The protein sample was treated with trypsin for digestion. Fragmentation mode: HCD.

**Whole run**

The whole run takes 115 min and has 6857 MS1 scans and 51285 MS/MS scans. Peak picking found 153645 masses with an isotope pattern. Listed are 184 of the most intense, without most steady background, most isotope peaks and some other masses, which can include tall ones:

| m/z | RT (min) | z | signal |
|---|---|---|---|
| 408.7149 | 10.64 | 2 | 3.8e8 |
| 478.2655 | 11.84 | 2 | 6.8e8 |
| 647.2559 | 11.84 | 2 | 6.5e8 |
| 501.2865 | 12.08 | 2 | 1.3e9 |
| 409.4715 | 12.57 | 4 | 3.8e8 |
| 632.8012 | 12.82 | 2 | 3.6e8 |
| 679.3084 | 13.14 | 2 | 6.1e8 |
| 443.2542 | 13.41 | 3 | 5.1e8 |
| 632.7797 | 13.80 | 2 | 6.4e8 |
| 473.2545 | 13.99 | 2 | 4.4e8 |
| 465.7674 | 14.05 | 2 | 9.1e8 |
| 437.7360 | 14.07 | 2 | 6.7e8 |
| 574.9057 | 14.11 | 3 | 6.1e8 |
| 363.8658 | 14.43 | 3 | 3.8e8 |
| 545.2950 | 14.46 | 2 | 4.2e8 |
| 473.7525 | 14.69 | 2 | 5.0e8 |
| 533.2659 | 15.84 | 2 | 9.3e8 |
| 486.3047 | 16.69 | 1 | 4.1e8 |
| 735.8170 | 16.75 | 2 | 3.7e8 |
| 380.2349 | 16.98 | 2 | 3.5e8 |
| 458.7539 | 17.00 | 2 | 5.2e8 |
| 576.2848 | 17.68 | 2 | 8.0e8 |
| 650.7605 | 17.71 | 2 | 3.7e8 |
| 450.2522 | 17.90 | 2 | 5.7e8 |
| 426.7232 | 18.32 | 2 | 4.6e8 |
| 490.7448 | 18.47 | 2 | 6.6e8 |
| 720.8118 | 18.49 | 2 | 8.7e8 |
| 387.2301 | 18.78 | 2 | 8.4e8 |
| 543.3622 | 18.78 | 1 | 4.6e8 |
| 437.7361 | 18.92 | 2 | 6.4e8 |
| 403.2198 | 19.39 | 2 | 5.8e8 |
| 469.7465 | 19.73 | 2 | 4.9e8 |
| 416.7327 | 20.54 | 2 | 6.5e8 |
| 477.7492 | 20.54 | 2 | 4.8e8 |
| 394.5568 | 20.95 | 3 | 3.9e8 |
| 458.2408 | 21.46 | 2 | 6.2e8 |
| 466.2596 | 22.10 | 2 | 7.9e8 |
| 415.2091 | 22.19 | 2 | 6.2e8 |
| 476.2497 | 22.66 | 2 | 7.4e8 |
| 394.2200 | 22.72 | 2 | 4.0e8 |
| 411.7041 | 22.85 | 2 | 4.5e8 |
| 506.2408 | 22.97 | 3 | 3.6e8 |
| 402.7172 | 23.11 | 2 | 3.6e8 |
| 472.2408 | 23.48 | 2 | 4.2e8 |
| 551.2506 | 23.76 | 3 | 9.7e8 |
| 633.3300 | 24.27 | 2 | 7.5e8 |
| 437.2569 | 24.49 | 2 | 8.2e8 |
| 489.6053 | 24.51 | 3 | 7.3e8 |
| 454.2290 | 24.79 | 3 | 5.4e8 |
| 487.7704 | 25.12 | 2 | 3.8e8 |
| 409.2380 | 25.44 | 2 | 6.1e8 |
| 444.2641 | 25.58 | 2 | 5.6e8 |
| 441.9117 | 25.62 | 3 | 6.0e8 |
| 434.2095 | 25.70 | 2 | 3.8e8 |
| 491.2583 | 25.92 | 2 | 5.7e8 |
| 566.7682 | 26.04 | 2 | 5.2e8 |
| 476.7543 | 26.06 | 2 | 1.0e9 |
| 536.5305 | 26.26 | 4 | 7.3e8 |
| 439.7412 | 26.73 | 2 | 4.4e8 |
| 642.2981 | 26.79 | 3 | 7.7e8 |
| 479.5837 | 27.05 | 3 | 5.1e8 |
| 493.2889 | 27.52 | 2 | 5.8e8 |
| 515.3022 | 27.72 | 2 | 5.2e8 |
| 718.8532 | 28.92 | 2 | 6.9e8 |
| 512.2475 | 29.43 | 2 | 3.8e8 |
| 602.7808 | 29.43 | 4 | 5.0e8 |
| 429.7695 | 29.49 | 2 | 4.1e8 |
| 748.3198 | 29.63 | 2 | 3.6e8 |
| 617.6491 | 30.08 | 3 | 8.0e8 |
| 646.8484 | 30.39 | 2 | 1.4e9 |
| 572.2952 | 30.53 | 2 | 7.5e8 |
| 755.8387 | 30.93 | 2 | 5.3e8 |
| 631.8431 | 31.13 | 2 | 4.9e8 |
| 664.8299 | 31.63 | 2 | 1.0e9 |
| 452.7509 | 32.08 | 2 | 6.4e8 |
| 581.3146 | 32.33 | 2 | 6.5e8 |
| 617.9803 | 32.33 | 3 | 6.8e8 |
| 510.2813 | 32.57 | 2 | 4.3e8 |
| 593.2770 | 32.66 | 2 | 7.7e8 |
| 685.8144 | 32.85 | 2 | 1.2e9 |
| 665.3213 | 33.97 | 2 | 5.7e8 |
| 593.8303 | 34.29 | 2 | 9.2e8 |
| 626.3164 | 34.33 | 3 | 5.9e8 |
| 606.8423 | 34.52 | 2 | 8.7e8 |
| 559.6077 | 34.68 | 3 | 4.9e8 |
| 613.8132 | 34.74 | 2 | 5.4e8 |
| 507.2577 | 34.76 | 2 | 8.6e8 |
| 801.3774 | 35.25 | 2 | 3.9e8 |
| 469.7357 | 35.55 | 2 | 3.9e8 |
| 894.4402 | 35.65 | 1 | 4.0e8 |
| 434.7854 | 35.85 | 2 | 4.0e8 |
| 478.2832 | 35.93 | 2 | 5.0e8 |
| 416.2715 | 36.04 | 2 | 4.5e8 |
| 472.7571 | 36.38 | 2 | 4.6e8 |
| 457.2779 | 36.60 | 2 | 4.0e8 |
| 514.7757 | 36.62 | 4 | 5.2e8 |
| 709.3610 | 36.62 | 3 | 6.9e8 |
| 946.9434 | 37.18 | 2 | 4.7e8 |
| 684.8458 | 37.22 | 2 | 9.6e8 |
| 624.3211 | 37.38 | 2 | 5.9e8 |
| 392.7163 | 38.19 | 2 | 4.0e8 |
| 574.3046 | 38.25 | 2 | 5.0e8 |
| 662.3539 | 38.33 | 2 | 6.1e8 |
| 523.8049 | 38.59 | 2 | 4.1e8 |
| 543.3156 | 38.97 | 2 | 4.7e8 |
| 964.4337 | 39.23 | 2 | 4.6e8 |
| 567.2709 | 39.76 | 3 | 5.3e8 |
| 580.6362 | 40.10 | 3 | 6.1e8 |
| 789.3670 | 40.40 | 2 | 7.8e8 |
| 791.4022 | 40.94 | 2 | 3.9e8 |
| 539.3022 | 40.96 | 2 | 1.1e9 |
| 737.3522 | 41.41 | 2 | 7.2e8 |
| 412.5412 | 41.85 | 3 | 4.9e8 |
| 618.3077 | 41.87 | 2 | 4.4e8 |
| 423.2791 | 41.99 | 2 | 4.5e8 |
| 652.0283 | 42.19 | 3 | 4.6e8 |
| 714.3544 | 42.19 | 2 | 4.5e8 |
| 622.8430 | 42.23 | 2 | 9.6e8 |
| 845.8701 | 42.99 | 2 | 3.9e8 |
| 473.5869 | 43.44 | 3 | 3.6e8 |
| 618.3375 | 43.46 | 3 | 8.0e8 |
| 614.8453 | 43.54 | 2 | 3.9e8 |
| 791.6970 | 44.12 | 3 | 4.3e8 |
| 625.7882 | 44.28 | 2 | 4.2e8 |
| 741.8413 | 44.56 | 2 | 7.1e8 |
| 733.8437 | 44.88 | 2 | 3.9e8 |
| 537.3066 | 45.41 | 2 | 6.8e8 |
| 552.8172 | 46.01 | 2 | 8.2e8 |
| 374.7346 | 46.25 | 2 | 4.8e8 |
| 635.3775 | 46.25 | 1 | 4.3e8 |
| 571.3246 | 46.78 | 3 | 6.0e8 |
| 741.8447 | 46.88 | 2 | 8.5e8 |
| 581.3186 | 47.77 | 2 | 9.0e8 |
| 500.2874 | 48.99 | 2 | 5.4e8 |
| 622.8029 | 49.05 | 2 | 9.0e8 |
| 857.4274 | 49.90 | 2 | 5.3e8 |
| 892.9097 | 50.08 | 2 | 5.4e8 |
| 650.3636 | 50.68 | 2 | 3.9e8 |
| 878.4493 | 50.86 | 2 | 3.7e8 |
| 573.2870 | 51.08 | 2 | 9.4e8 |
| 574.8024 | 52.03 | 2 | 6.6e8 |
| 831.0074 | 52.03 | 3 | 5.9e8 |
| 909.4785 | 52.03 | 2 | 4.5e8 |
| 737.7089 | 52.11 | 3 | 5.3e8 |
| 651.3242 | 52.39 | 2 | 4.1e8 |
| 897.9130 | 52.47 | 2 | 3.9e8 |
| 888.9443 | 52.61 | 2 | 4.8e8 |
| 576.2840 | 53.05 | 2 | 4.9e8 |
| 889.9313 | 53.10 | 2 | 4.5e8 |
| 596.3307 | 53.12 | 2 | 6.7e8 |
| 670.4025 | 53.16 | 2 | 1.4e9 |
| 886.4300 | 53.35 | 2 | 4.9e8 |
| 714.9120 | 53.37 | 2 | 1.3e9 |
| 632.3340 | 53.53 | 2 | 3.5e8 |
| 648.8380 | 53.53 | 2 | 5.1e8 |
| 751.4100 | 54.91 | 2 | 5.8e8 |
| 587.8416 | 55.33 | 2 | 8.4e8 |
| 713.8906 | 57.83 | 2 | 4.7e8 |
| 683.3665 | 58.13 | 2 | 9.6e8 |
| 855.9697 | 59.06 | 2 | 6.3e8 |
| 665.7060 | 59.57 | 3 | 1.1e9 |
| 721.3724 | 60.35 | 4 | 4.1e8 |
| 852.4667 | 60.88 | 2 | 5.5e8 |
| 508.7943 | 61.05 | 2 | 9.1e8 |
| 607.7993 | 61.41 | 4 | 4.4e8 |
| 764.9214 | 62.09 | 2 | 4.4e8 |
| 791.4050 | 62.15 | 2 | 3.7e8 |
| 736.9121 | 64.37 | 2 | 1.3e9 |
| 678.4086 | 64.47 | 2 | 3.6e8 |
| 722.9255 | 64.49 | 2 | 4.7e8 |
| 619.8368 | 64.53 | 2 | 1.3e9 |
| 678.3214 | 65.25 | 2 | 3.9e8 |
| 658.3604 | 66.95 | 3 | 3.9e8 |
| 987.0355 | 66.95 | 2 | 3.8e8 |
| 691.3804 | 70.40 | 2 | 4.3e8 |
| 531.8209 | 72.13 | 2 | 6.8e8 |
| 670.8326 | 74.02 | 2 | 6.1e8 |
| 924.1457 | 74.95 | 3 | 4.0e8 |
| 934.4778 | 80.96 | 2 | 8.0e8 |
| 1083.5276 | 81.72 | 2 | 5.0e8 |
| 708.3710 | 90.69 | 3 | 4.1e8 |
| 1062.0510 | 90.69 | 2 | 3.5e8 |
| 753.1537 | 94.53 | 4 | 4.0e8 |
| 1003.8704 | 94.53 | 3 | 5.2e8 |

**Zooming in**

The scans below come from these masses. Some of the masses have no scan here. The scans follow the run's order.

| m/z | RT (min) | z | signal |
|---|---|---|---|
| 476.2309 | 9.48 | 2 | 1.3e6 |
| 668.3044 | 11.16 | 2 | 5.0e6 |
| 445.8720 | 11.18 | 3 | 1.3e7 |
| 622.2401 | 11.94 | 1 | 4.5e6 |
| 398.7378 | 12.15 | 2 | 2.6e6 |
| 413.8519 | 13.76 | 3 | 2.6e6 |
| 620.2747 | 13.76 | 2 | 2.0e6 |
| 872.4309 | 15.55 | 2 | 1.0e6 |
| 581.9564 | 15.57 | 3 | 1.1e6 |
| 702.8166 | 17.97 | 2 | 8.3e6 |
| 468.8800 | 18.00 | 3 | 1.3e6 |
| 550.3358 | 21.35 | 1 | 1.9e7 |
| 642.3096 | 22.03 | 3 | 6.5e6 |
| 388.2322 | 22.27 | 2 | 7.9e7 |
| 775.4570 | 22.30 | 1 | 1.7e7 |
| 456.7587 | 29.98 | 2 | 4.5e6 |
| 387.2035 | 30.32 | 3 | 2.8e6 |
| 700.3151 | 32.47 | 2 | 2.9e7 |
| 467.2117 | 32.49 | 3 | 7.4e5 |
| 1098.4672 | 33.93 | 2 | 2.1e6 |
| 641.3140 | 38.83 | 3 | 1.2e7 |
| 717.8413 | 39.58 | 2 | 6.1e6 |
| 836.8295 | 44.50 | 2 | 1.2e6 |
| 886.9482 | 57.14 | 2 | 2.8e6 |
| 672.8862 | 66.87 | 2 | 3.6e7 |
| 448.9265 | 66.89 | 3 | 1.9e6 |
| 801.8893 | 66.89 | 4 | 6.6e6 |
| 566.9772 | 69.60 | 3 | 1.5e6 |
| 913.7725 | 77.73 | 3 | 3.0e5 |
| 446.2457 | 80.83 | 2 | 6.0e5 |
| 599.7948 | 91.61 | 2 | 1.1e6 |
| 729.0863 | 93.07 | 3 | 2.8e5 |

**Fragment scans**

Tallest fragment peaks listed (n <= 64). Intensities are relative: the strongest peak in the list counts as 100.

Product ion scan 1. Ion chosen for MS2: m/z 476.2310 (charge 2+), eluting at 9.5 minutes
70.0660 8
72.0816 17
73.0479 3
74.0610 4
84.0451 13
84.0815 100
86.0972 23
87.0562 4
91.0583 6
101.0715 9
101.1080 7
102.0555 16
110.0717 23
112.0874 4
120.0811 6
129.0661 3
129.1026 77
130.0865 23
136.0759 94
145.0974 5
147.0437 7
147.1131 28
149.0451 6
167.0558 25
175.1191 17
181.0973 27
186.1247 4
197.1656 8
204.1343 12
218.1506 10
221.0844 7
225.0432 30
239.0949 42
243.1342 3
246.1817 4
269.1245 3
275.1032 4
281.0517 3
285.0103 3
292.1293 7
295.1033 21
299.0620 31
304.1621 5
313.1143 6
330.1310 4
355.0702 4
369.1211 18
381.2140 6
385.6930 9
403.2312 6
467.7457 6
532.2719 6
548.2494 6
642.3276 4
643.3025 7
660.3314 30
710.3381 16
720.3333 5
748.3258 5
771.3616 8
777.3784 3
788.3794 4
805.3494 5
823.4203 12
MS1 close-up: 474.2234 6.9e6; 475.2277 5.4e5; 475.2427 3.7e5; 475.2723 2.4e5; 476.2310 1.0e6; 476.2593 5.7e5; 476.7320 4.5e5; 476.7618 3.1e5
Best match: YQQEVER (very likely, 90%)
Peak annotations: 72.0816 = imm(V) | 84.0451 = imm(E-H2O) | 101.0715 = imm(Q) | 102.0555 = imm(E) | 112.0874 = imm(R-NH3) | 136.0759 = imm(Y) | 175.1191 = y1 | 275.1032 = b2-NH3 | 292.1293 = b2 | 304.1621 = y2 | 385.6930 = y6-H2O(2+) | 403.2312 = y3 | 532.2719 = y4 | 642.3276 = y5-H2O | 643.3025 = y5-NH3 | 660.3314 = y5 | 771.3616 = y6-NH3

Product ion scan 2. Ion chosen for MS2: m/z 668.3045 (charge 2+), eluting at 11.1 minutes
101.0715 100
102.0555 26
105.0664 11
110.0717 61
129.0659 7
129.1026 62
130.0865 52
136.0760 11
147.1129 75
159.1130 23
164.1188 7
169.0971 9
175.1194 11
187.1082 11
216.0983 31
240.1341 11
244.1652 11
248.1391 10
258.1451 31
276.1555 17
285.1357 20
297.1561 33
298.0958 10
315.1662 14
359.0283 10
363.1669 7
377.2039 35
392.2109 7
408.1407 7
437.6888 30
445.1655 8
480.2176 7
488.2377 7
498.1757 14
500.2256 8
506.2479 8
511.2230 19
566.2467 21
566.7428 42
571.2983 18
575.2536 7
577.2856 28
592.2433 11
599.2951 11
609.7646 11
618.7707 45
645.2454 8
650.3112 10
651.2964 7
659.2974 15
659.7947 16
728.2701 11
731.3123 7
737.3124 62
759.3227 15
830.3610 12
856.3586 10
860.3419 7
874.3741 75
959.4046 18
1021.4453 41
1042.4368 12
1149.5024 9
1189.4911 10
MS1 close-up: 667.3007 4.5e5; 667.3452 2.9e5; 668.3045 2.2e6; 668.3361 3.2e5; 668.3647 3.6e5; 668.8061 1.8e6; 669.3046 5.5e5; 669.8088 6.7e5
Best match: VSQFHC(+57.02)AETEK (near certain, 99%)
Peak annotations: 101.0715 = imm(Q) | 102.0555 = imm(E) | 110.0717 = imm(H) | 129.1026 = y1-H2O | 130.0865 = y1-NH3 | 147.1129 = y1 | 159.1130 = a2 | 169.0971 = b2-H2O | 187.1082 = b2 | 216.0983 = SQ internal | 258.1451 = y2-H2O | 276.1555 = y2 | 285.1357 = FH internal | 297.1561 = b3-H2O | 298.0958 = HC(+57.02) internal | 315.1662 = b3 | 363.1669 = SQF internal | 377.2039 = y3 | 437.6888 = y7(2+) | 445.1655 = FHC(+57.02) internal | 488.2377 = y4-H2O | 498.1757 = HC(+57.02)AE internal | 500.2256 = SQFH internal | 506.2479 = y4 | 511.2230 = y8(2+) | 566.2467 = y9-H2O(2+) | 566.7428 = y9-NH3(2+) | 571.2983 = a5 | 575.2536 = y9(2+) | 577.2856 = y5 | 599.2951 = b5 | 609.7646 = y10-H2O(2+) | 618.7707 = y10(2+) | 659.2974 = precursor-H2O(2+) | 659.7947 = precursor-NH3(2+) | 737.3124 = y6 | 759.3227 = b6 | 830.3610 = b7 | 856.3586 = y7-H2O | 874.3741 = y7 | 959.4046 = b8 | 1021.4453 = y8 | 1042.4368 = b9-H2O | 1149.5024 = y9 | 1189.4911 = b10

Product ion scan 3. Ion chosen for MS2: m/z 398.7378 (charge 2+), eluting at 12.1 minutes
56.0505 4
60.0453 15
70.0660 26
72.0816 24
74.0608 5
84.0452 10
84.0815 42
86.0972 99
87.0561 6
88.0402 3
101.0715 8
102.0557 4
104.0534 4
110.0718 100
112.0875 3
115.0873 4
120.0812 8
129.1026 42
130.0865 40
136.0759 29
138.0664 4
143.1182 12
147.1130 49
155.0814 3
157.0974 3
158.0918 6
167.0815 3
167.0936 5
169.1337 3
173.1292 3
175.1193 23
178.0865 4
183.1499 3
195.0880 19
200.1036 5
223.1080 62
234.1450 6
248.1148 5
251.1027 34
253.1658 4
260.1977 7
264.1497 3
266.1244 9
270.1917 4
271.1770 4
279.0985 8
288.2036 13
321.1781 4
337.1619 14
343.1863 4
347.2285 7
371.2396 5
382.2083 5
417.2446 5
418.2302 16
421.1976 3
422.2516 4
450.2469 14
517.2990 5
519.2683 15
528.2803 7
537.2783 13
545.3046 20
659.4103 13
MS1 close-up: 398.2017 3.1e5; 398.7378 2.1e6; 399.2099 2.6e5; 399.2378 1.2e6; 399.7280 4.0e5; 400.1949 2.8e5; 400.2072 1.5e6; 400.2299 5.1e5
Best match: HGAALSLK (near certain, 99%)
Peak annotations: 60.0453 = imm(S) | 84.0815 = imm(K-NH3) | 86.0972 = imm(L/I) | 110.0718 = imm(H) | 129.1026 = y1-H2O | 130.0865 = y1-NH3 | 147.1130 = y1 | 167.0936 = a2 | 195.0880 = b2 | 200.1036 = GAA internal | 248.1148 = b3-H2O | 260.1977 = y2 | 266.1244 = b3 | 337.1619 = b4 | 347.2285 = y3 | 422.2516 = a5 | 450.2469 = b5 | 519.2683 = b6-H2O | 537.2783 = b6 | 659.4103 = y7

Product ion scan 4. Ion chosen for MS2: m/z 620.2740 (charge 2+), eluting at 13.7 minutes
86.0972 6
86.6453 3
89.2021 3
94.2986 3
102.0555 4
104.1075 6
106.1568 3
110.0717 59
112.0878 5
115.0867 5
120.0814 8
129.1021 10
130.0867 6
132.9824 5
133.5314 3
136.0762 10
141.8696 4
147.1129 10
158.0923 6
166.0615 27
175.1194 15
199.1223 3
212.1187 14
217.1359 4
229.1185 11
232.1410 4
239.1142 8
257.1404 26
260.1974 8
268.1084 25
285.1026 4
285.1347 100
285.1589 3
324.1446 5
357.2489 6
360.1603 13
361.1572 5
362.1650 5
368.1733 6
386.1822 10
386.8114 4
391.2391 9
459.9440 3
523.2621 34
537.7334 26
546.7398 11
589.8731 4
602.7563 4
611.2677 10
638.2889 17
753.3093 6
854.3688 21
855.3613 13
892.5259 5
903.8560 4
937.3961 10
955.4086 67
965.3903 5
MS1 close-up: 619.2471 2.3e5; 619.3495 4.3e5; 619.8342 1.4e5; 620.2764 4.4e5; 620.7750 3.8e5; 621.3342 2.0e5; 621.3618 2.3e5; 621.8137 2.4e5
Best match: FHTTDDGYAGR (near certain, 99%)
Peak annotations: 110.0717 = imm(H) | 112.0878 = imm(R-NH3) | 120.0814 = imm(F) | 136.0762 = imm(Y) | 158.0923 = y1-NH3 | 175.1194 = y1 | 232.1410 = y2 | 239.1142 = HT internal | 257.1404 = a2 | 285.1347 = b2 | 368.1733 = b3-H2O | 386.1822 = b3 | 523.2621 = y5 | 537.7334 = y10-H2O(2+) | 546.7398 = y10(2+) | 611.2677 = precursor-H2O(2+) | 638.2889 = y6 | 753.3093 = y7 | 854.3688 = y8 | 937.3961 = y9-H2O | 955.4086 = y9

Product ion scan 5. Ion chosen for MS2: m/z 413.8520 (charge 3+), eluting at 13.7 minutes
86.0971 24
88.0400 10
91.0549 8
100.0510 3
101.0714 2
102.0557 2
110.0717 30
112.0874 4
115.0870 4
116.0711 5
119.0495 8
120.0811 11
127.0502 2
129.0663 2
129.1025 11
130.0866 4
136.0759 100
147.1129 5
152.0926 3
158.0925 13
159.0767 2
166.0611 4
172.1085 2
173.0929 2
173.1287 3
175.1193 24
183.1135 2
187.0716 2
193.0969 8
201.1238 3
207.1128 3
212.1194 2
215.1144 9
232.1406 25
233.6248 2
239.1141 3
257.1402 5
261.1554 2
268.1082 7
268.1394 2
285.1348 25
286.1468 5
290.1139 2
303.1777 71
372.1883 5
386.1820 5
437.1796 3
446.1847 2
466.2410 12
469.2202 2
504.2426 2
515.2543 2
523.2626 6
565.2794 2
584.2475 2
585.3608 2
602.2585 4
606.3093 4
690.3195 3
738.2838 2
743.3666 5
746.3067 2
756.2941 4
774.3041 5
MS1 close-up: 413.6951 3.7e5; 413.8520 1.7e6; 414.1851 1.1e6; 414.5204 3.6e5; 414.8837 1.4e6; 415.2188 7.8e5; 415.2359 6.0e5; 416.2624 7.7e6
Same neutral mass as scan 4, in a different charge state and at about the same time. Recurring here: that scan's b2, b3, y1, y2 and y5.
Best match: FHTTDDGYAGR (near certain, 99%)
Peak annotations: 88.0400 = imm(D) | 101.0714 = AG-CO internal | 110.0717 = imm(H) | 112.0874 = imm(R-NH3) | 120.0811 = imm(F) | 129.0663 = AG internal | 136.0759 = imm(Y) | 152.0926 = y3(2+) | 158.0925 = y1-NH3 | 175.1193 = y1 | 215.1144 = y2-NH3 | 232.1406 = y2 | 233.6248 = y4(2+) | 239.1141 = HT internal | 257.1402 = a2 | 285.1348 = b2 | 303.1777 = y3 | 386.1820 = b3 | 466.2410 = y4 | 469.2202 = b4-H2O | 523.2626 = y5 | 584.2475 = b5-H2O | 602.2585 = b5 | 746.3067 = a7 | 756.2941 = b7-H2O | 774.3041 = b7

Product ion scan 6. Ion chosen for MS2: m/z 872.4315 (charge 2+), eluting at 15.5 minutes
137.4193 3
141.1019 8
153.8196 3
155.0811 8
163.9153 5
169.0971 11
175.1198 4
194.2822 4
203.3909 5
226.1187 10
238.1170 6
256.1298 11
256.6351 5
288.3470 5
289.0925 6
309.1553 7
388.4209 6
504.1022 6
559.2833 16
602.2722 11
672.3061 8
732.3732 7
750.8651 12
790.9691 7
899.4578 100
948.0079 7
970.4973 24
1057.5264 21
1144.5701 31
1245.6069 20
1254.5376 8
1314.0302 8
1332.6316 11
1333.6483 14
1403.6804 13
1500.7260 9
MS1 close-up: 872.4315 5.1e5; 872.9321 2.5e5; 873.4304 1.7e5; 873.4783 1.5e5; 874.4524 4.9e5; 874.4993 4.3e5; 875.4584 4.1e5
Best match: ATAPASTSSAPATAPEASR (near certain, 99%)
Peak annotations: 141.1019 = AP-CO internal | 155.0811 = b2-H2O | 169.0971 = AP internal | 175.1198 = y1 | 226.1187 = b3-H2O | 238.1170 = PAS-H2O internal | 256.1298 = PAS internal | 559.2833 = y5 | 750.8651 = y16(2+) | 899.4578 = y9 | 970.4973 = y10 | 1057.5264 = y11 | 1144.5701 = y12 | 1245.6069 = y13 | 1332.6316 = y14 | 1403.6804 = y15 | 1500.7260 = y16

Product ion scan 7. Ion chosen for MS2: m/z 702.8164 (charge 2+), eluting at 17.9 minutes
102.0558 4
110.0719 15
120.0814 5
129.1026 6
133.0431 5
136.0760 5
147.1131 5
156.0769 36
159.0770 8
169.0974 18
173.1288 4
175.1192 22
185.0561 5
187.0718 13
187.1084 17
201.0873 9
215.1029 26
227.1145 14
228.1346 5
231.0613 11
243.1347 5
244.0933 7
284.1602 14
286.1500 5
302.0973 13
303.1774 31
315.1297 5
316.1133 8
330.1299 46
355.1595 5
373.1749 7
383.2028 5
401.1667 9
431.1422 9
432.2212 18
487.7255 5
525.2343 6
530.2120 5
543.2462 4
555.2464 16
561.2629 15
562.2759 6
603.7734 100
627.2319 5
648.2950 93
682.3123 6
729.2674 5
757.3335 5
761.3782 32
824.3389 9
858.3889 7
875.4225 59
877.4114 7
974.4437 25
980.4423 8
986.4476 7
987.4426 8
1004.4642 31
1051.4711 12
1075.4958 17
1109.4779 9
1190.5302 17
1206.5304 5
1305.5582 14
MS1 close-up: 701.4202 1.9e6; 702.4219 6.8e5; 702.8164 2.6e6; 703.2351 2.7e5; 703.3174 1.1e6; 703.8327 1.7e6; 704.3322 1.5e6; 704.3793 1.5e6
Best match: VDDAENLSEEQR (near certain, 99%)
Peak annotations: 102.0558 = imm(E) | 159.0770 = DA-CO internal | 175.1192 = y1 | 187.0718 = DA internal | 187.1084 = a2 | 201.0873 = AE internal | 215.1029 = b2 | 228.1346 = NL internal | 231.0613 = DD internal | 244.0933 = EN internal | 286.1500 = y2-NH3 | 302.0973 = DDA internal | 303.1774 = y2 | 315.1297 = AEN internal | 316.1133 = DAE internal | 330.1299 = b3 | 373.1749 = a4 | 401.1667 = b4 | 431.1422 = DDAE internal | 432.2212 = y3 | 530.2120 = b5 | 561.2629 = y4 | 627.2319 = b6-NH3 | 648.2950 = y5 | 757.3335 = b7 | 761.3782 = y6 | 858.3889 = y7-NH3 | 875.4225 = y7 | 986.4476 = y8-H2O | 987.4426 = y8-NH3 | 1004.4642 = y8 | 1075.4958 = y9 | 1190.5302 = y10 | 1305.5582 = y11

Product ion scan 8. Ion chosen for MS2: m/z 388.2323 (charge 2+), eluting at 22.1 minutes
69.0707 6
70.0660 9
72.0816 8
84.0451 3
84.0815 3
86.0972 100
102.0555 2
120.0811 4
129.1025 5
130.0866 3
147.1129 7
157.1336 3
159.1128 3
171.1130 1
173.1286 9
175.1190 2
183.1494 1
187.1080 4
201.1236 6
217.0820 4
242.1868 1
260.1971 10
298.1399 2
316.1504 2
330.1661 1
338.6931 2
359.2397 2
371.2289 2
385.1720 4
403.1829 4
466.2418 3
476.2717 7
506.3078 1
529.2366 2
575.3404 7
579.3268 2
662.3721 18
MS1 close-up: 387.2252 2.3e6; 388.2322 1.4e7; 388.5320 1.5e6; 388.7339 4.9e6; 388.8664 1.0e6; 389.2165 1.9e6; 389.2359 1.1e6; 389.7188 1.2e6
Best match: ISVSEIK (very likely, 85%)
Peak annotations: 72.0816 = imm(V) | 84.0451 = imm(E-H2O) | 84.0815 = imm(K-NH3) | 86.0972 = imm(L/I) | 102.0555 = imm(E) | 129.1025 = y1-H2O | 130.0866 = y1-NH3 | 147.1129 = y1 | 159.1128 = SV-CO internal | 173.1286 = a2 | 187.1080 = SV internal | 201.1236 = b2 | 217.0820 = SE internal | 242.1868 = y2-H2O | 260.1971 = y2 | 298.1399 = VSE-H2O internal | 316.1504 = VSE internal | 330.1661 = SEI internal | 371.2289 = y3-H2O | 403.1829 = SVSE internal | 476.2717 = y4 | 575.3404 = y5 | 662.3721 = y6

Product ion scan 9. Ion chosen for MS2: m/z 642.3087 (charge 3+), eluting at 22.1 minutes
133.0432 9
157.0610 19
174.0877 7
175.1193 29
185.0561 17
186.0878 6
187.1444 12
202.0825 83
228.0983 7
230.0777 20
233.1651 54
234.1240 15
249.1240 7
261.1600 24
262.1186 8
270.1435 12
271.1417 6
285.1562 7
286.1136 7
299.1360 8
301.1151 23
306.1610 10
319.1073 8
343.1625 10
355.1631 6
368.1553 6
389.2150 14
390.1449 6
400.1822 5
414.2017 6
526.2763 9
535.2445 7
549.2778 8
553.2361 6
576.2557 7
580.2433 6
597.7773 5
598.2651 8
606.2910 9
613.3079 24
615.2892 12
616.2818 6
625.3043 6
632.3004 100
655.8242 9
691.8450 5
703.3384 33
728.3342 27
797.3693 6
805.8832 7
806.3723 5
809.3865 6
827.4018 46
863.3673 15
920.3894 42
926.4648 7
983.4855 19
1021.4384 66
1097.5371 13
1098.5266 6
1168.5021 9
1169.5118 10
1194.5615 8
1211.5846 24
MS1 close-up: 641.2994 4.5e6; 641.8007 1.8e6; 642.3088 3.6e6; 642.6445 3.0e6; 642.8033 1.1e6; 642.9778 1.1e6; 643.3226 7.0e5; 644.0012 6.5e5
Best match: SNIDNAVNNGVVDSHNQK (near certain, 99%)
Peak annotations: 174.0877 = a2 | 185.0561 = b2-NH3 | 202.0825 = b2 | 271.1417 = NGV internal | 285.1562 = NAV internal | 286.1136 = NNG internal | 301.1151 = DNA internal | 343.1625 = NID internal | 389.2150 = y3 | 400.1822 = DNAV internal | 414.2017 = y7(2+) | 526.2763 = y4 | 549.2778 = y10(2+) | 597.7773 = y11-NH3(2+) | 606.2910 = y11(2+) | 613.3079 = y5 | 655.8242 = y12(2+) | 728.3342 = y6 | 797.3693 = y15-NH3(2+) | 805.8832 = y15(2+) | 809.3865 = y7-H2O | 827.4018 = y7 | 926.4648 = y8 | 983.4855 = y9 | 1097.5371 = y10 | 1098.5266 = b11 | 1194.5615 = y11-NH3 | 1211.5846 = y11
Another precursor seems to contribute: IFTGC(+57.02)APGSTDR, 2+, precursor 641.30. Ions: 175.1193 = y1 | 261.1600 = b2 | 535.2445 = y5 | 632.3004 = y6 | 703.3384 = y7 | 863.3673 = y8 | 920.3894 = y9 | 1021.4384 = y10 | 1168.5021 = y11

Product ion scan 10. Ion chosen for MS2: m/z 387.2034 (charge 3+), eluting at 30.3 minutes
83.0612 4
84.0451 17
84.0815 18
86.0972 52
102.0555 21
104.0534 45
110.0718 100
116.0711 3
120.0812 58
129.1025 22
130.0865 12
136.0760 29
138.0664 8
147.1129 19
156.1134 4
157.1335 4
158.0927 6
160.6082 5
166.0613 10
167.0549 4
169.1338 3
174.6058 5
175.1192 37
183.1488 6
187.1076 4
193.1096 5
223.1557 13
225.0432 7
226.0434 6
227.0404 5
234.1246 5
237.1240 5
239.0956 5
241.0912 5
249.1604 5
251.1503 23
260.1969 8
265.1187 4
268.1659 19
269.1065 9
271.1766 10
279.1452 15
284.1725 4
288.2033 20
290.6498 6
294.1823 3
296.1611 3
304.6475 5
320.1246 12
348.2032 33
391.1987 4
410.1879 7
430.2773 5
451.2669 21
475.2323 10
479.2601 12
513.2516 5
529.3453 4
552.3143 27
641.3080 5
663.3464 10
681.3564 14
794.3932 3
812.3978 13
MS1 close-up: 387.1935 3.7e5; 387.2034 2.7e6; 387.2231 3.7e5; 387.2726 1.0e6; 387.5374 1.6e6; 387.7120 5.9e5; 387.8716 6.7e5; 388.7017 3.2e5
Best match: PIHMETYIR (near certain, 99%)
Peak annotations: 84.0451 = imm(E-H2O) | 86.0972 = imm(L/I) | 102.0555 = imm(E) | 104.0534 = imm(M) | 110.0718 = imm(H) | 136.0760 = imm(Y) | 158.0927 = y1-NH3 | 174.6058 = b3(2+) | 175.1192 = y1 | 183.1488 = a2 | 223.1557 = IH-CO internal | 237.1240 = TY-CO internal | 251.1503 = IH internal | 265.1187 = TY internal | 269.1065 = HM internal | 271.1766 = y2-NH3 | 288.2033 = y2 | 304.6475 = b5(2+) | 348.2032 = b3 | 451.2669 = y3 | 475.2323 = y7(2+) | 552.3143 = y4 | 663.3464 = y5-H2O | 681.3564 = y5 | 794.3932 = y6-H2O | 812.3978 = y6

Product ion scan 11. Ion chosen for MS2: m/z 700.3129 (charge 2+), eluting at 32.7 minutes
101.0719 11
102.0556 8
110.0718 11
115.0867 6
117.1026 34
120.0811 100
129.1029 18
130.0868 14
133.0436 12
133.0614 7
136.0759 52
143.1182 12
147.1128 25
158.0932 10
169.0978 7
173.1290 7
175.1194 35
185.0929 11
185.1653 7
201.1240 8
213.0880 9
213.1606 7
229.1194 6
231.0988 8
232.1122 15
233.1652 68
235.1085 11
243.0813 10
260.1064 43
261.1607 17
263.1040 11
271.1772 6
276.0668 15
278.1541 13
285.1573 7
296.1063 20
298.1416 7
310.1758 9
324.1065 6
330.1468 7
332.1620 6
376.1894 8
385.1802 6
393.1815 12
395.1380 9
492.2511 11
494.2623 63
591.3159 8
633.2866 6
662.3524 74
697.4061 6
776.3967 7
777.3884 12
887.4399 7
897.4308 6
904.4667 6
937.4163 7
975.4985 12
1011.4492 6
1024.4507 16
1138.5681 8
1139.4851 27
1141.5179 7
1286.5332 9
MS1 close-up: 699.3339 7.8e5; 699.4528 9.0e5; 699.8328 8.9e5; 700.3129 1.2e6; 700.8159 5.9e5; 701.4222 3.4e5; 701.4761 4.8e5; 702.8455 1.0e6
Best match: IFDSC(+57.02)DPAPSYK (near certain, 99%)
Peak annotations: 120.0811 = imm(F) | 129.1029 = y1-H2O | 130.0868 = y1-NH3 | 133.0436 = imm(C(cam)) | 136.0759 = imm(Y) | 147.1128 = y1 | 169.0978 = PA internal | 185.0929 = PS internal | 213.0880 = DP internal | 233.1652 = a2 | 235.1085 = FD-CO internal | 261.1607 = b2 | 263.1040 = FD internal | 276.0668 = C(+57.02)D internal | 310.1758 = y2 | 376.1894 = b3 | 494.2623 = y4 | 662.3524 = y6 | 777.3884 = y7 | 937.4163 = y8 | 1024.4507 = y9 | 1139.4851 = y10 | 1286.5332 = y11

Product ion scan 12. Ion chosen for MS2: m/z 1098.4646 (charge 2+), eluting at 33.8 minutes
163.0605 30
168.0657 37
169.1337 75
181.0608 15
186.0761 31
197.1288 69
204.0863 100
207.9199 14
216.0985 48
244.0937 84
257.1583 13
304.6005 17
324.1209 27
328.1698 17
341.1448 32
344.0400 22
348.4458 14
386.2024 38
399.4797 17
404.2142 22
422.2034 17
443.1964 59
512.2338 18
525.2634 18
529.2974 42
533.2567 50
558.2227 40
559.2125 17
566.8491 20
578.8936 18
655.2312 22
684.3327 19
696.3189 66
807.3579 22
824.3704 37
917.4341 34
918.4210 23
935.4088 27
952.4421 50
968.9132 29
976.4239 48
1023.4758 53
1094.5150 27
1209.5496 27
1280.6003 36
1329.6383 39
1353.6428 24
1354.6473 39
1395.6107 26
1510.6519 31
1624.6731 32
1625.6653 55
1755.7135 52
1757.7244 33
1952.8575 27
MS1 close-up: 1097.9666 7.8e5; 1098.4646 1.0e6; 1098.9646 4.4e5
Best match: NEPVMDDDANAAQQYEEQK picked at isotope +1 (toss-up, 60%); alternatively NEPVMDDDAN(+0.98)AAQQYEEQK (long shot, 30%)
Peak annotations under the best match: 216.0985 = a2 | 244.0937 = b2 | 324.1209 = b3-NH3 | 328.1698 = PVM internal | 341.1448 = b3 | 386.2024 = y3-H2O | 404.2142 = y3 | 422.2034 = b4-H2O | 443.1964 = PVMD internal | 533.2567 = y4 | 558.2227 = PVMDD internal | 696.3189 = y5 | 807.3579 = y6-NH3 | 824.3704 = y6 | 935.4088 = y7-NH3 | 952.4421 = y7 | 976.4239 = y17(2+) | 1023.4758 = y8 | 1094.5150 = y9 | 1624.6731 = y14 | 1625.6653 = y14 M+1 | 1755.7135 = y15

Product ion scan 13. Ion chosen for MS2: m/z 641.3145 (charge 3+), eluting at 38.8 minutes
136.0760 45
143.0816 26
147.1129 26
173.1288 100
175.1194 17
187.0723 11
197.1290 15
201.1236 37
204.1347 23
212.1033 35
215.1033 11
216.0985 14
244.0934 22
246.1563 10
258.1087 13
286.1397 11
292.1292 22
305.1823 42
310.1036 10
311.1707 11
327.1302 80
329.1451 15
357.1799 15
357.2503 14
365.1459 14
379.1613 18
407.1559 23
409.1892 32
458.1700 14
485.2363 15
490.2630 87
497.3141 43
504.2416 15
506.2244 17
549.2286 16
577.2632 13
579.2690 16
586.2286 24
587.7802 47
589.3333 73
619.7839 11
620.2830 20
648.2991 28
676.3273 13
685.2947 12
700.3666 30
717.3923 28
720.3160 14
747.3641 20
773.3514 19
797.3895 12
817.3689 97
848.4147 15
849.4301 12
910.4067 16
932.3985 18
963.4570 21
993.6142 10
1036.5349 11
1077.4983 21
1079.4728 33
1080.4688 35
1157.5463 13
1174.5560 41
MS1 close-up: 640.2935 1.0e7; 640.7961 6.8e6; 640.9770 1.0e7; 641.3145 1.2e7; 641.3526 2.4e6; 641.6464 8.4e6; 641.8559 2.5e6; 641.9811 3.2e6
Best match: AAVDAGYVPNDMQVGQTGK picked at isotope +1 (very likely, 90%)
Peak annotations: 136.0760 = imm(Y) | 143.0816 = b2 | 147.1129 = y1 | 204.1347 = y2 | 244.0934 = DAG internal | 286.1397 = AVD internal | 292.1292 = AGY internal | 305.1823 = y3 | 311.1707 = VPN internal | 327.1302 = PND internal | 357.1799 = b4 | 407.1559 = DAGY internal | 458.1700 = PNDM internal | 485.2363 = b6 | 490.2630 = y5 | 579.2690 = y11-NH3(2+) | 586.2286 = PNDMQ internal | 587.7802 = y11(2+) | 589.3333 = y6 | 648.2991 = b7 | 685.2947 = PNDMQV internal | 700.3666 = y7-NH3 | 717.3923 = y7 | 747.3641 = b8 | 963.4570 = y9 | 1077.4983 = y10 | 1174.5560 = y11
Another precursor seems to contribute: SIFDPTDEEAR, 2+, precursor 640.29. Ions: 175.1194 = y1 | 201.1236 = b2 | 246.1563 = y2 | 504.2416 = y4 | 720.3160 = y6 | 817.3689 = y7 | 932.3985 = y8

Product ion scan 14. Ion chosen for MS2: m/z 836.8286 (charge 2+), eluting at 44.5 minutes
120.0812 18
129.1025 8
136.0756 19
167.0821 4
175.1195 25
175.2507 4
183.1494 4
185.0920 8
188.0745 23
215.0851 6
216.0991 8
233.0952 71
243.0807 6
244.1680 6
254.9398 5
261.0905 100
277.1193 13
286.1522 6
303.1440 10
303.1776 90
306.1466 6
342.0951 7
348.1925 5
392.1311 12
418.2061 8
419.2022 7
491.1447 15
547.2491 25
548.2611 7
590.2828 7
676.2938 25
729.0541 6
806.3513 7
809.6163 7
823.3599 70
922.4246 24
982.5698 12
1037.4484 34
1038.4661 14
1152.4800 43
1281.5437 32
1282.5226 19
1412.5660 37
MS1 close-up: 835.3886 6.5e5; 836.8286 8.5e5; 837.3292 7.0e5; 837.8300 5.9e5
Best match: MEMEDDVFEEDQR (near certain, 99%)
Peak annotations: 120.0812 = imm(F) | 175.1195 = y1 | 233.0952 = a2 | 243.0807 = b2-H2O | 261.0905 = b2 | 277.1193 = FE internal | 286.1522 = y2-NH3 | 303.1776 = y2 | 392.1311 = b3 | 418.2061 = y3 | 491.1447 = MEDD internal | 547.2491 = y4 | 676.2938 = y5 | 823.3599 = y6 | 922.4246 = y7 | 1037.4484 = y8 | 1152.4800 = y9 | 1412.5660 = y11

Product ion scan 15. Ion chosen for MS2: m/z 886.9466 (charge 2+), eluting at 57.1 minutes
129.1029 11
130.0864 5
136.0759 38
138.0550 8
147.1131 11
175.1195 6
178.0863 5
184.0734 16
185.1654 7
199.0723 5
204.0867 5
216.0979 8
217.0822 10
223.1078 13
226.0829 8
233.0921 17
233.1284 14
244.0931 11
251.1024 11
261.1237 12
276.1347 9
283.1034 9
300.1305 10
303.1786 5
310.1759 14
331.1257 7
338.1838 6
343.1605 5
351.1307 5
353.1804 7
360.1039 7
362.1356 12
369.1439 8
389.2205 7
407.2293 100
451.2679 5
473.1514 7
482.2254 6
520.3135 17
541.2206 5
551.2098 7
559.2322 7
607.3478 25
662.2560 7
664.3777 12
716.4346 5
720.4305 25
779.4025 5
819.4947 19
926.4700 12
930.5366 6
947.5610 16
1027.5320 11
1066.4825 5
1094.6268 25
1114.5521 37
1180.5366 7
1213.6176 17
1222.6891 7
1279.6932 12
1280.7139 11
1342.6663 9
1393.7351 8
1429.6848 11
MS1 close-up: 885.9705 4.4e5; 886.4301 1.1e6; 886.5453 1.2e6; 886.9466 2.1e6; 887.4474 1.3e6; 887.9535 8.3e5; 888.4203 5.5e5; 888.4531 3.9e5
Best match: YSENGQFQVLSLPYK (near certain, 99%)
Peak annotations: 129.1029 = y1-H2O | 130.0864 = y1-NH3 | 136.0759 = imm(Y) | 147.1131 = y1 | 199.0723 = SE-H2O internal | 216.0979 = EN-CO internal | 217.0822 = SE internal | 223.1078 = a2 | 226.0829 = EN-H2O internal | 233.0921 = b2-H2O | 233.1284 = PY-CO internal | 244.0931 = EN internal | 251.1024 = b2 | 261.1237 = PY internal | 276.1347 = QF internal | 300.1305 = NGQ internal | 310.1759 = y2 | 331.1257 = SEN internal | 362.1356 = b3-H2O | 389.2205 = y3-H2O | 407.2293 = y3 | 520.3135 = y4 | 551.2098 = b5 | 607.3478 = y5 | 720.4305 = y6 | 819.4947 = y7 | 930.5366 = y8-NH3 | 947.5610 = y8 | 1094.6268 = y9 | 1222.6891 = y10 | 1279.6932 = y11 | 1393.7351 = y12
Another precursor seems to contribute: VDQSEVSTFDNVIYR, 2+, precursor 886.43. Ions: 175.1195 = y1 | 338.1838 = y2 | 343.1605 = b3 | 451.2679 = y3 | 559.2322 = b5 | 664.3777 = y5 | 779.4025 = y6 | 926.4700 = y7 | 1114.5521 = y9 | 1213.6176 = y10 | 1342.6663 = y11

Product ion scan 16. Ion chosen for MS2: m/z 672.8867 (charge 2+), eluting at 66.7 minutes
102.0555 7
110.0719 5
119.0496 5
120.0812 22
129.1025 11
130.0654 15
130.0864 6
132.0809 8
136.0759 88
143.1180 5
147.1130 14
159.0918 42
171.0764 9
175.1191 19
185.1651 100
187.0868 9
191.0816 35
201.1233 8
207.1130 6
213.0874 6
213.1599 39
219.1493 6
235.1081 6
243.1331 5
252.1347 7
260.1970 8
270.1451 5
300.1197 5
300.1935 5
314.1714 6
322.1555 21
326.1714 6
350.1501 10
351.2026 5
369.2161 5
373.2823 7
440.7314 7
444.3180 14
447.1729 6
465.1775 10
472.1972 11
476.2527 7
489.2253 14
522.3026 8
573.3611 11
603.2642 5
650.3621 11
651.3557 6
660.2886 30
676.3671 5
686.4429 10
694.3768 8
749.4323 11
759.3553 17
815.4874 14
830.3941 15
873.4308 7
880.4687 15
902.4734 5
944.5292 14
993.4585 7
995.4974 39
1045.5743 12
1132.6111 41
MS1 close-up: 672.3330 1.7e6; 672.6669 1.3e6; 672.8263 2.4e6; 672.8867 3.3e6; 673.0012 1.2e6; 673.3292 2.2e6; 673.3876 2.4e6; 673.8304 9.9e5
Best match: VLSTEEIEALLK (near certain, 99%)
Peak annotations: 102.0555 = imm(E) | 129.1025 = y1-H2O | 130.0864 = y1-NH3 | 147.1130 = y1 | 185.1651 = a2 | 213.1599 = b2 | 260.1970 = y2 | 300.1935 = b3 | 314.1714 = IEA internal | 373.2823 = y3 | 444.3180 = y4 | 447.1729 = STEE internal | 573.3611 = y5 | 686.4429 = y6 | 815.4874 = y7 | 944.5292 = y8 | 1045.5743 = y9 | 1132.6111 = y10

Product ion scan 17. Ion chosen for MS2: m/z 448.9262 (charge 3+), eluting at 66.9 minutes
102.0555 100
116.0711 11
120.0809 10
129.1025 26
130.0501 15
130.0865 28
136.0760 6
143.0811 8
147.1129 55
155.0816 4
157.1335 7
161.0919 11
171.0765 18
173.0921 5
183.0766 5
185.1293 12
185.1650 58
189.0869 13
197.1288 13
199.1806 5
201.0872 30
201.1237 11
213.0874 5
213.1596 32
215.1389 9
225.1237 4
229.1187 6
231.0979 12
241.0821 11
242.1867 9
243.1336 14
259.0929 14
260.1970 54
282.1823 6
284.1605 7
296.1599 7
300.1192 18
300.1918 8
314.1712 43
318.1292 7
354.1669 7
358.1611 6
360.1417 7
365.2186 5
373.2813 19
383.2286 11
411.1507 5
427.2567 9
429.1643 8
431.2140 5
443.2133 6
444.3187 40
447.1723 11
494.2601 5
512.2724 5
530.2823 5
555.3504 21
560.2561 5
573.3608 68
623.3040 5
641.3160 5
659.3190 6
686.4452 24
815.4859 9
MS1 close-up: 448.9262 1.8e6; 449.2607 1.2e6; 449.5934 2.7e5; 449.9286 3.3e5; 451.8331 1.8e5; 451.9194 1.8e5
Same neutral mass as scan 16, in a different charge state and at about the same time. The peaks in common include that scan's b3, y1, y2, y3, y4, y5, y6 and y7.
Best match: VLSTEEIEALLK (near certain, 99%)
Peak annotations: 102.0555 = imm(E) | 129.1025 = y1-H2O | 130.0865 = y1-NH3 | 147.1129 = y1 | 157.1335 = AL-CO internal | 161.0919 = ST-CO internal | 171.0765 = ST-H2O internal | 173.0921 = EA-CO internal | 183.0766 = EA-H2O internal | 185.1293 = AL internal | 185.1650 = a2 | 189.0869 = ST internal | 201.0872 = EA internal | 201.1237 = LS internal | 213.0874 = TE-H2O internal | 213.1596 = b2 | 215.1389 = EI-CO internal | 225.1237 = EI-H2O internal | 231.0979 = TE internal | 241.0821 = EE-H2O internal | 242.1867 = y2-H2O | 243.1336 = EI internal | 259.0929 = EE internal | 260.1970 = y2 | 282.1823 = b3-H2O | 296.1599 = IEA-H2O internal | 300.1192 = STE-H2O internal | 300.1918 = b3 | 314.1712 = IEA internal | 318.1292 = STE internal | 360.1417 = TEE internal | 373.2813 = y3 | 383.2286 = b4-H2O | 427.2567 = IEAL internal | 431.2140 = LSTE internal | 443.2133 = EIEA internal | 444.3187 = y4 | 447.1723 = STEE internal | 512.2724 = b5-H2O | 530.2823 = b5 | 555.3504 = y5-H2O | 573.3608 = y5 | 641.3160 = b6-H2O | 659.3190 = b6 | 686.4452 = y6 | 815.4859 = y7

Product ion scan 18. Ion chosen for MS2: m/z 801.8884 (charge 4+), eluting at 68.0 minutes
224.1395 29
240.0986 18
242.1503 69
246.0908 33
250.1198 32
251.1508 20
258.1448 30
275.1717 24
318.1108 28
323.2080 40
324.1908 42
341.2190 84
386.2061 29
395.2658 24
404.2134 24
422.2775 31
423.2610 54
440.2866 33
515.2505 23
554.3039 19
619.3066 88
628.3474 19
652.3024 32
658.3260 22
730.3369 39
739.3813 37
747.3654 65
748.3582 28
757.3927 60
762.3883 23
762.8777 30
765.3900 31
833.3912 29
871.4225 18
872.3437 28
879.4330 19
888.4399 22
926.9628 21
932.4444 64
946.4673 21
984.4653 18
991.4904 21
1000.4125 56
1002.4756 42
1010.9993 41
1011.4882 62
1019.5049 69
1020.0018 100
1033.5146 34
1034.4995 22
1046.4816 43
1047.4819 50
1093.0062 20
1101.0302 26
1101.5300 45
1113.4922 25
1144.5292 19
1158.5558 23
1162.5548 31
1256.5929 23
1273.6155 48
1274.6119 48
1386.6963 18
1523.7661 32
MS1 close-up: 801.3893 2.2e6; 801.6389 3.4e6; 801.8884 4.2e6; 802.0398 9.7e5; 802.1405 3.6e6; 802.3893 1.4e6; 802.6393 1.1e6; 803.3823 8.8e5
Best match: unidentified
Part of the spectrum fits: NYQHEAEQLQESLEEEIEGK, 3+, precursor 801.71. Ions: 833.3912 = y7 | 946.4673 = y8 | 1000.4125 = b8 | 1113.4922 = b9 | 1162.5548 = y10

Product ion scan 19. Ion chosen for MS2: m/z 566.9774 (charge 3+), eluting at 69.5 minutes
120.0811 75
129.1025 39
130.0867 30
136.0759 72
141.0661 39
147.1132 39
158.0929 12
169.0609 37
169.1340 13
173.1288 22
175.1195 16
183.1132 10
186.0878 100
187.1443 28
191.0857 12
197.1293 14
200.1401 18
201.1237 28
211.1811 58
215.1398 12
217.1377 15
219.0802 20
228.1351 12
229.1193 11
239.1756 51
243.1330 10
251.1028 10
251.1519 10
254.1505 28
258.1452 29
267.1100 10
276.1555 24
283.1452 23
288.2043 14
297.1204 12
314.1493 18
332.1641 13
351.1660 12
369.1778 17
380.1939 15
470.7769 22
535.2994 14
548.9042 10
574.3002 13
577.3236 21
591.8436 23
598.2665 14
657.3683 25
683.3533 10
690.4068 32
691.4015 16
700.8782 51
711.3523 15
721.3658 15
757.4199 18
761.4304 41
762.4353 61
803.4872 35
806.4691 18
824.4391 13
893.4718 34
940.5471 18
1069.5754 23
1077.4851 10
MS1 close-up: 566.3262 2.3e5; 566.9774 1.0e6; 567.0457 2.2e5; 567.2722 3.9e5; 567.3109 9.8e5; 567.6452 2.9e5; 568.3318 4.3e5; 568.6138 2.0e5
Best match: ANISMIEHLLTTVEK (near certain, 99%)
Peak annotations: 129.1025 = y1-H2O | 130.0867 = y1-NH3 | 147.1132 = y1 | 158.0929 = a2 | 169.0609 = b2-NH3 | 186.0878 = b2 | 258.1452 = y2-H2O | 276.1555 = y2 | 332.1641 = ISM internal | 369.1778 = b4-NH3 | 380.1939 = IEH internal | 470.7769 = y8(2+) | 535.2994 = y9(2+) | 577.3236 = y5 | 591.8436 = y10(2+) | 657.3683 = y11(2+) | 690.4068 = y6 | 700.8782 = y12(2+) | 757.4199 = y13(2+) | 803.4872 = y7 | 940.5471 = y8

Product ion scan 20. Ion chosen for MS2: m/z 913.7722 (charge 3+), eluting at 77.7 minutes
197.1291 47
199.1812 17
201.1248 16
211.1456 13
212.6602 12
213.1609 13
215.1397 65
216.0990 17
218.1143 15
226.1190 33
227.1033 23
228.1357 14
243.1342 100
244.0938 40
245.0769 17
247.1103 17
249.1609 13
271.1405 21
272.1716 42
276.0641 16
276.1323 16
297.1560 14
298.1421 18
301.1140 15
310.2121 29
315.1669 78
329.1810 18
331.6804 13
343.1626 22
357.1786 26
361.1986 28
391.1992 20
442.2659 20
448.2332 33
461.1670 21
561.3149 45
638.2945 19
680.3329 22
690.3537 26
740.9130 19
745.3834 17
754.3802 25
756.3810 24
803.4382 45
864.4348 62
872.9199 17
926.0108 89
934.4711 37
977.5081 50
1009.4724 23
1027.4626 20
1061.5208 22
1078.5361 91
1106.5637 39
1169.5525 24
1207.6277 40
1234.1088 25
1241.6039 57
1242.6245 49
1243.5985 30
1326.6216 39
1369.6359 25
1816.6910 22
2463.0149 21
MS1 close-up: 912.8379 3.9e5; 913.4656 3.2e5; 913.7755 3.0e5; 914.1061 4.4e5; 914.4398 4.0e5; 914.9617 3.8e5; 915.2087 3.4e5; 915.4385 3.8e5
Best match: AGDLLGSGTVSGPEEGAYGSMLELSWR (very likely, 90%)
Peak annotations: 216.0990 = a3 | 244.0938 = b3 | 315.1669 = LGSG internal | 329.1810 = a4 | 357.1786 = b4 | 361.1986 = y2 | 448.2332 = y3 | 561.3149 = y4 | 690.3537 = y5 | 754.3802 = b9-H2O | 803.4382 = y6 | 934.4711 = y7 | 1061.5208 = y9-NH3 | 1078.5361 = y9 | 1241.6039 = b14 | 1369.6359 = y12

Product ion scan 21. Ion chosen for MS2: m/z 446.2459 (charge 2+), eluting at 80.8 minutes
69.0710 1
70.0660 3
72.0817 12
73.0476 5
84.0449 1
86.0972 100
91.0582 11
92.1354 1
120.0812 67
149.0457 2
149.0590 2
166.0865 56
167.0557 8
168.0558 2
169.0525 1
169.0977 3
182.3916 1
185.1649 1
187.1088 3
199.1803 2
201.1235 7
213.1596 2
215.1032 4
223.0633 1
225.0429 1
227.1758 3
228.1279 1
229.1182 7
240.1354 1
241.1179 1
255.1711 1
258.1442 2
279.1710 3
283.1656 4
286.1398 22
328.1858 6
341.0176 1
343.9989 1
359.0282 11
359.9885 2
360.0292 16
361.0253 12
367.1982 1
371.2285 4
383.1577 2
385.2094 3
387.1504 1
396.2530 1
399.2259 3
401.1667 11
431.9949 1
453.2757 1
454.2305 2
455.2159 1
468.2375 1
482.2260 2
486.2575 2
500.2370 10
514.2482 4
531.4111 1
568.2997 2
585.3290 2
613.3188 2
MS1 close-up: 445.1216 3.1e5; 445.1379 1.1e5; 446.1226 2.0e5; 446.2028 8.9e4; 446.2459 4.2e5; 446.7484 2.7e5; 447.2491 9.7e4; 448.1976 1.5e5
Best match: VDIGDILF (very likely, 95%)
Peak annotations: 72.0817 = imm(V) | 86.0972 = imm(L/I) | 120.0812 = imm(F) | 166.0865 = y1 | 187.1088 = a2 | 199.1803 = IL-CO internal | 201.1235 = DI-CO internal | 215.1032 = b2 | 227.1758 = IL internal | 229.1182 = DI internal | 279.1710 = y2 | 286.1398 = DIG internal | 328.1858 = b3 | 367.1982 = b4-H2O | 385.2094 = b4 | 399.2259 = IGDI internal | 401.1667 = DIGD internal | 482.2260 = b5-H2O | 500.2370 = b5 | 585.3290 = a6 | 613.3188 = b6

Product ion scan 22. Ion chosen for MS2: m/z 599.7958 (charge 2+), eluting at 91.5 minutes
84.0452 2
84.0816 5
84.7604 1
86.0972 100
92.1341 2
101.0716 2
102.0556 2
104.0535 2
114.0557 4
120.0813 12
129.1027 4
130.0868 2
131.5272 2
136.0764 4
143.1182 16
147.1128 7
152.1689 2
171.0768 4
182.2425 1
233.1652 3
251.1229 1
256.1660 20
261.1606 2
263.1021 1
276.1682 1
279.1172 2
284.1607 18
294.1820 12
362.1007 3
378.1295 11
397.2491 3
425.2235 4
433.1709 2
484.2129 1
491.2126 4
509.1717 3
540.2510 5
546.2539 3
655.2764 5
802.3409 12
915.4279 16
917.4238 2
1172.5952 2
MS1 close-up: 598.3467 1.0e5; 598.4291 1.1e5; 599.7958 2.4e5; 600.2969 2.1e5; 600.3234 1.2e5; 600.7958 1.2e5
Best match: (+42.01)-AGIIFDDMFK (near certain, 99%)
Peak annotations: 84.0816 = imm(K-NH3) | 86.0972 = imm(L/I) | 104.0535 = imm(M) | 114.0557 = b1 | 120.0813 = imm(F) | 129.1027 = y1-H2O | 130.0868 = y1-NH3 | 147.1128 = y1 | 171.0768 = b2 | 233.1652 = IF-CO internal | 251.1229 = MF-CO internal | 256.1660 = a3 | 261.1606 = IF internal | 263.1021 = FD internal | 279.1172 = MF internal | 284.1607 = b3 | 294.1820 = y2 | 362.1007 = DDM internal | 378.1295 = FDD internal | 397.2491 = b4 | 425.2235 = y3 | 491.2126 = IFDD internal | 509.1717 = FDDM internal | 540.2510 = y4 | 655.2764 = y5 | 802.3409 = y6 | 915.4279 = y7

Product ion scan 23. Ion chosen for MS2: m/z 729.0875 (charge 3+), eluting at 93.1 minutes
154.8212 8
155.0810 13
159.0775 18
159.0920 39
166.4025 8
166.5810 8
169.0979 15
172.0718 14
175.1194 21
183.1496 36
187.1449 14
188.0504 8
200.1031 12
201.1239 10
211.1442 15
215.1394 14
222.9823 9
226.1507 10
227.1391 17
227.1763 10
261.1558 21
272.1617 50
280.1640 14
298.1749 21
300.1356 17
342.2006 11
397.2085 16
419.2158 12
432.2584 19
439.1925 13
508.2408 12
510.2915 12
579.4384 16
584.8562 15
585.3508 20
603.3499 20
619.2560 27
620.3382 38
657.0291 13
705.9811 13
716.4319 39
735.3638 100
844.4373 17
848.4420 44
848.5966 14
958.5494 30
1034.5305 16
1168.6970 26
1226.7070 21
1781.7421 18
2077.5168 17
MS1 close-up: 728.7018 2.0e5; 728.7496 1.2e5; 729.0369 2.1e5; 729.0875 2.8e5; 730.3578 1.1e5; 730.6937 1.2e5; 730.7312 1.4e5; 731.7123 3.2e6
Best match: GNPLSYTILGPIELIQTINK picked at isotope +1 (very likely, 85%)
Peak annotations: 172.0718 = b2 | 261.1558 = y2 | 584.8562 = y10(2+) | 603.3499 = y5 | 716.4319 = y6 | 958.5494 = y8 | 1168.6970 = y10

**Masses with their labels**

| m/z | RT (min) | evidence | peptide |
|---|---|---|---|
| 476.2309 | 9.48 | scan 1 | YQQEVER |
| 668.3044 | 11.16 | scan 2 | VSQFHC(+57.02)AETEK |
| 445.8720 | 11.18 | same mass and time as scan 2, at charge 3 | VSQFHC(+57.02)AETEK |
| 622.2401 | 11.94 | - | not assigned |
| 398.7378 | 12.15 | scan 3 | HGAALSLK |
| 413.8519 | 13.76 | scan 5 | FHTTDDGYAGR |
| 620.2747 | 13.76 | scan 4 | FHTTDDGYAGR |
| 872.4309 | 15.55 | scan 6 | ATAPASTSSAPATAPEASR |
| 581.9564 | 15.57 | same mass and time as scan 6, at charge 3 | ATAPASTSSAPATAPEASR |
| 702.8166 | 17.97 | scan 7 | VDDAENLSEEQR |
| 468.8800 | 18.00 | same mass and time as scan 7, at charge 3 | VDDAENLSEEQR |
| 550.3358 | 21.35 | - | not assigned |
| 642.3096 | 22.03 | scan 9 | SNIDNAVNNGVVDSHNQK |
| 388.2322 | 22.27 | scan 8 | ISVSEIK |
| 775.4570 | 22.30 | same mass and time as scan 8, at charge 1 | ISVSEIK |
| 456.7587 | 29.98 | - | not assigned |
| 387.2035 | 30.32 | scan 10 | PIHMETYIR |
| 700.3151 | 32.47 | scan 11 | IFDSC(+57.02)DPAPSYK |
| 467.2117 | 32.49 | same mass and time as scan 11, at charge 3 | IFDSC(+57.02)DPAPSYK |
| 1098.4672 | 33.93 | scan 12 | NEPVMDDDANAAQQYEEQK picked at isotope +1 (uncertain) |
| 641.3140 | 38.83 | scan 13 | AAVDAGYVPNDMQVGQTGK picked at isotope +1 |
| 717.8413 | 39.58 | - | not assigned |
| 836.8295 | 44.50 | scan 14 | MEMEDDVFEEDQR |
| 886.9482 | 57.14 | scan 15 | YSENGQFQVLSLPYK |
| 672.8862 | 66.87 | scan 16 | VLSTEEIEALLK |
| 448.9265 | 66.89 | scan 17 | VLSTEEIEALLK |
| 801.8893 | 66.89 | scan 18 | not assigned |
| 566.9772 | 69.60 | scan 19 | ANISMIEHLLTTVEK |
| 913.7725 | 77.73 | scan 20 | AGDLLGSGTVSGPEEGAYGSMLELSWR |
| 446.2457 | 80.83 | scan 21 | VDIGDILF |
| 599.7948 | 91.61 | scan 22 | (+42.01)-AGIIFDDMFK |
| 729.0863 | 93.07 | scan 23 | GNPLSYTILGPIELIQTINK picked at isotope +1 |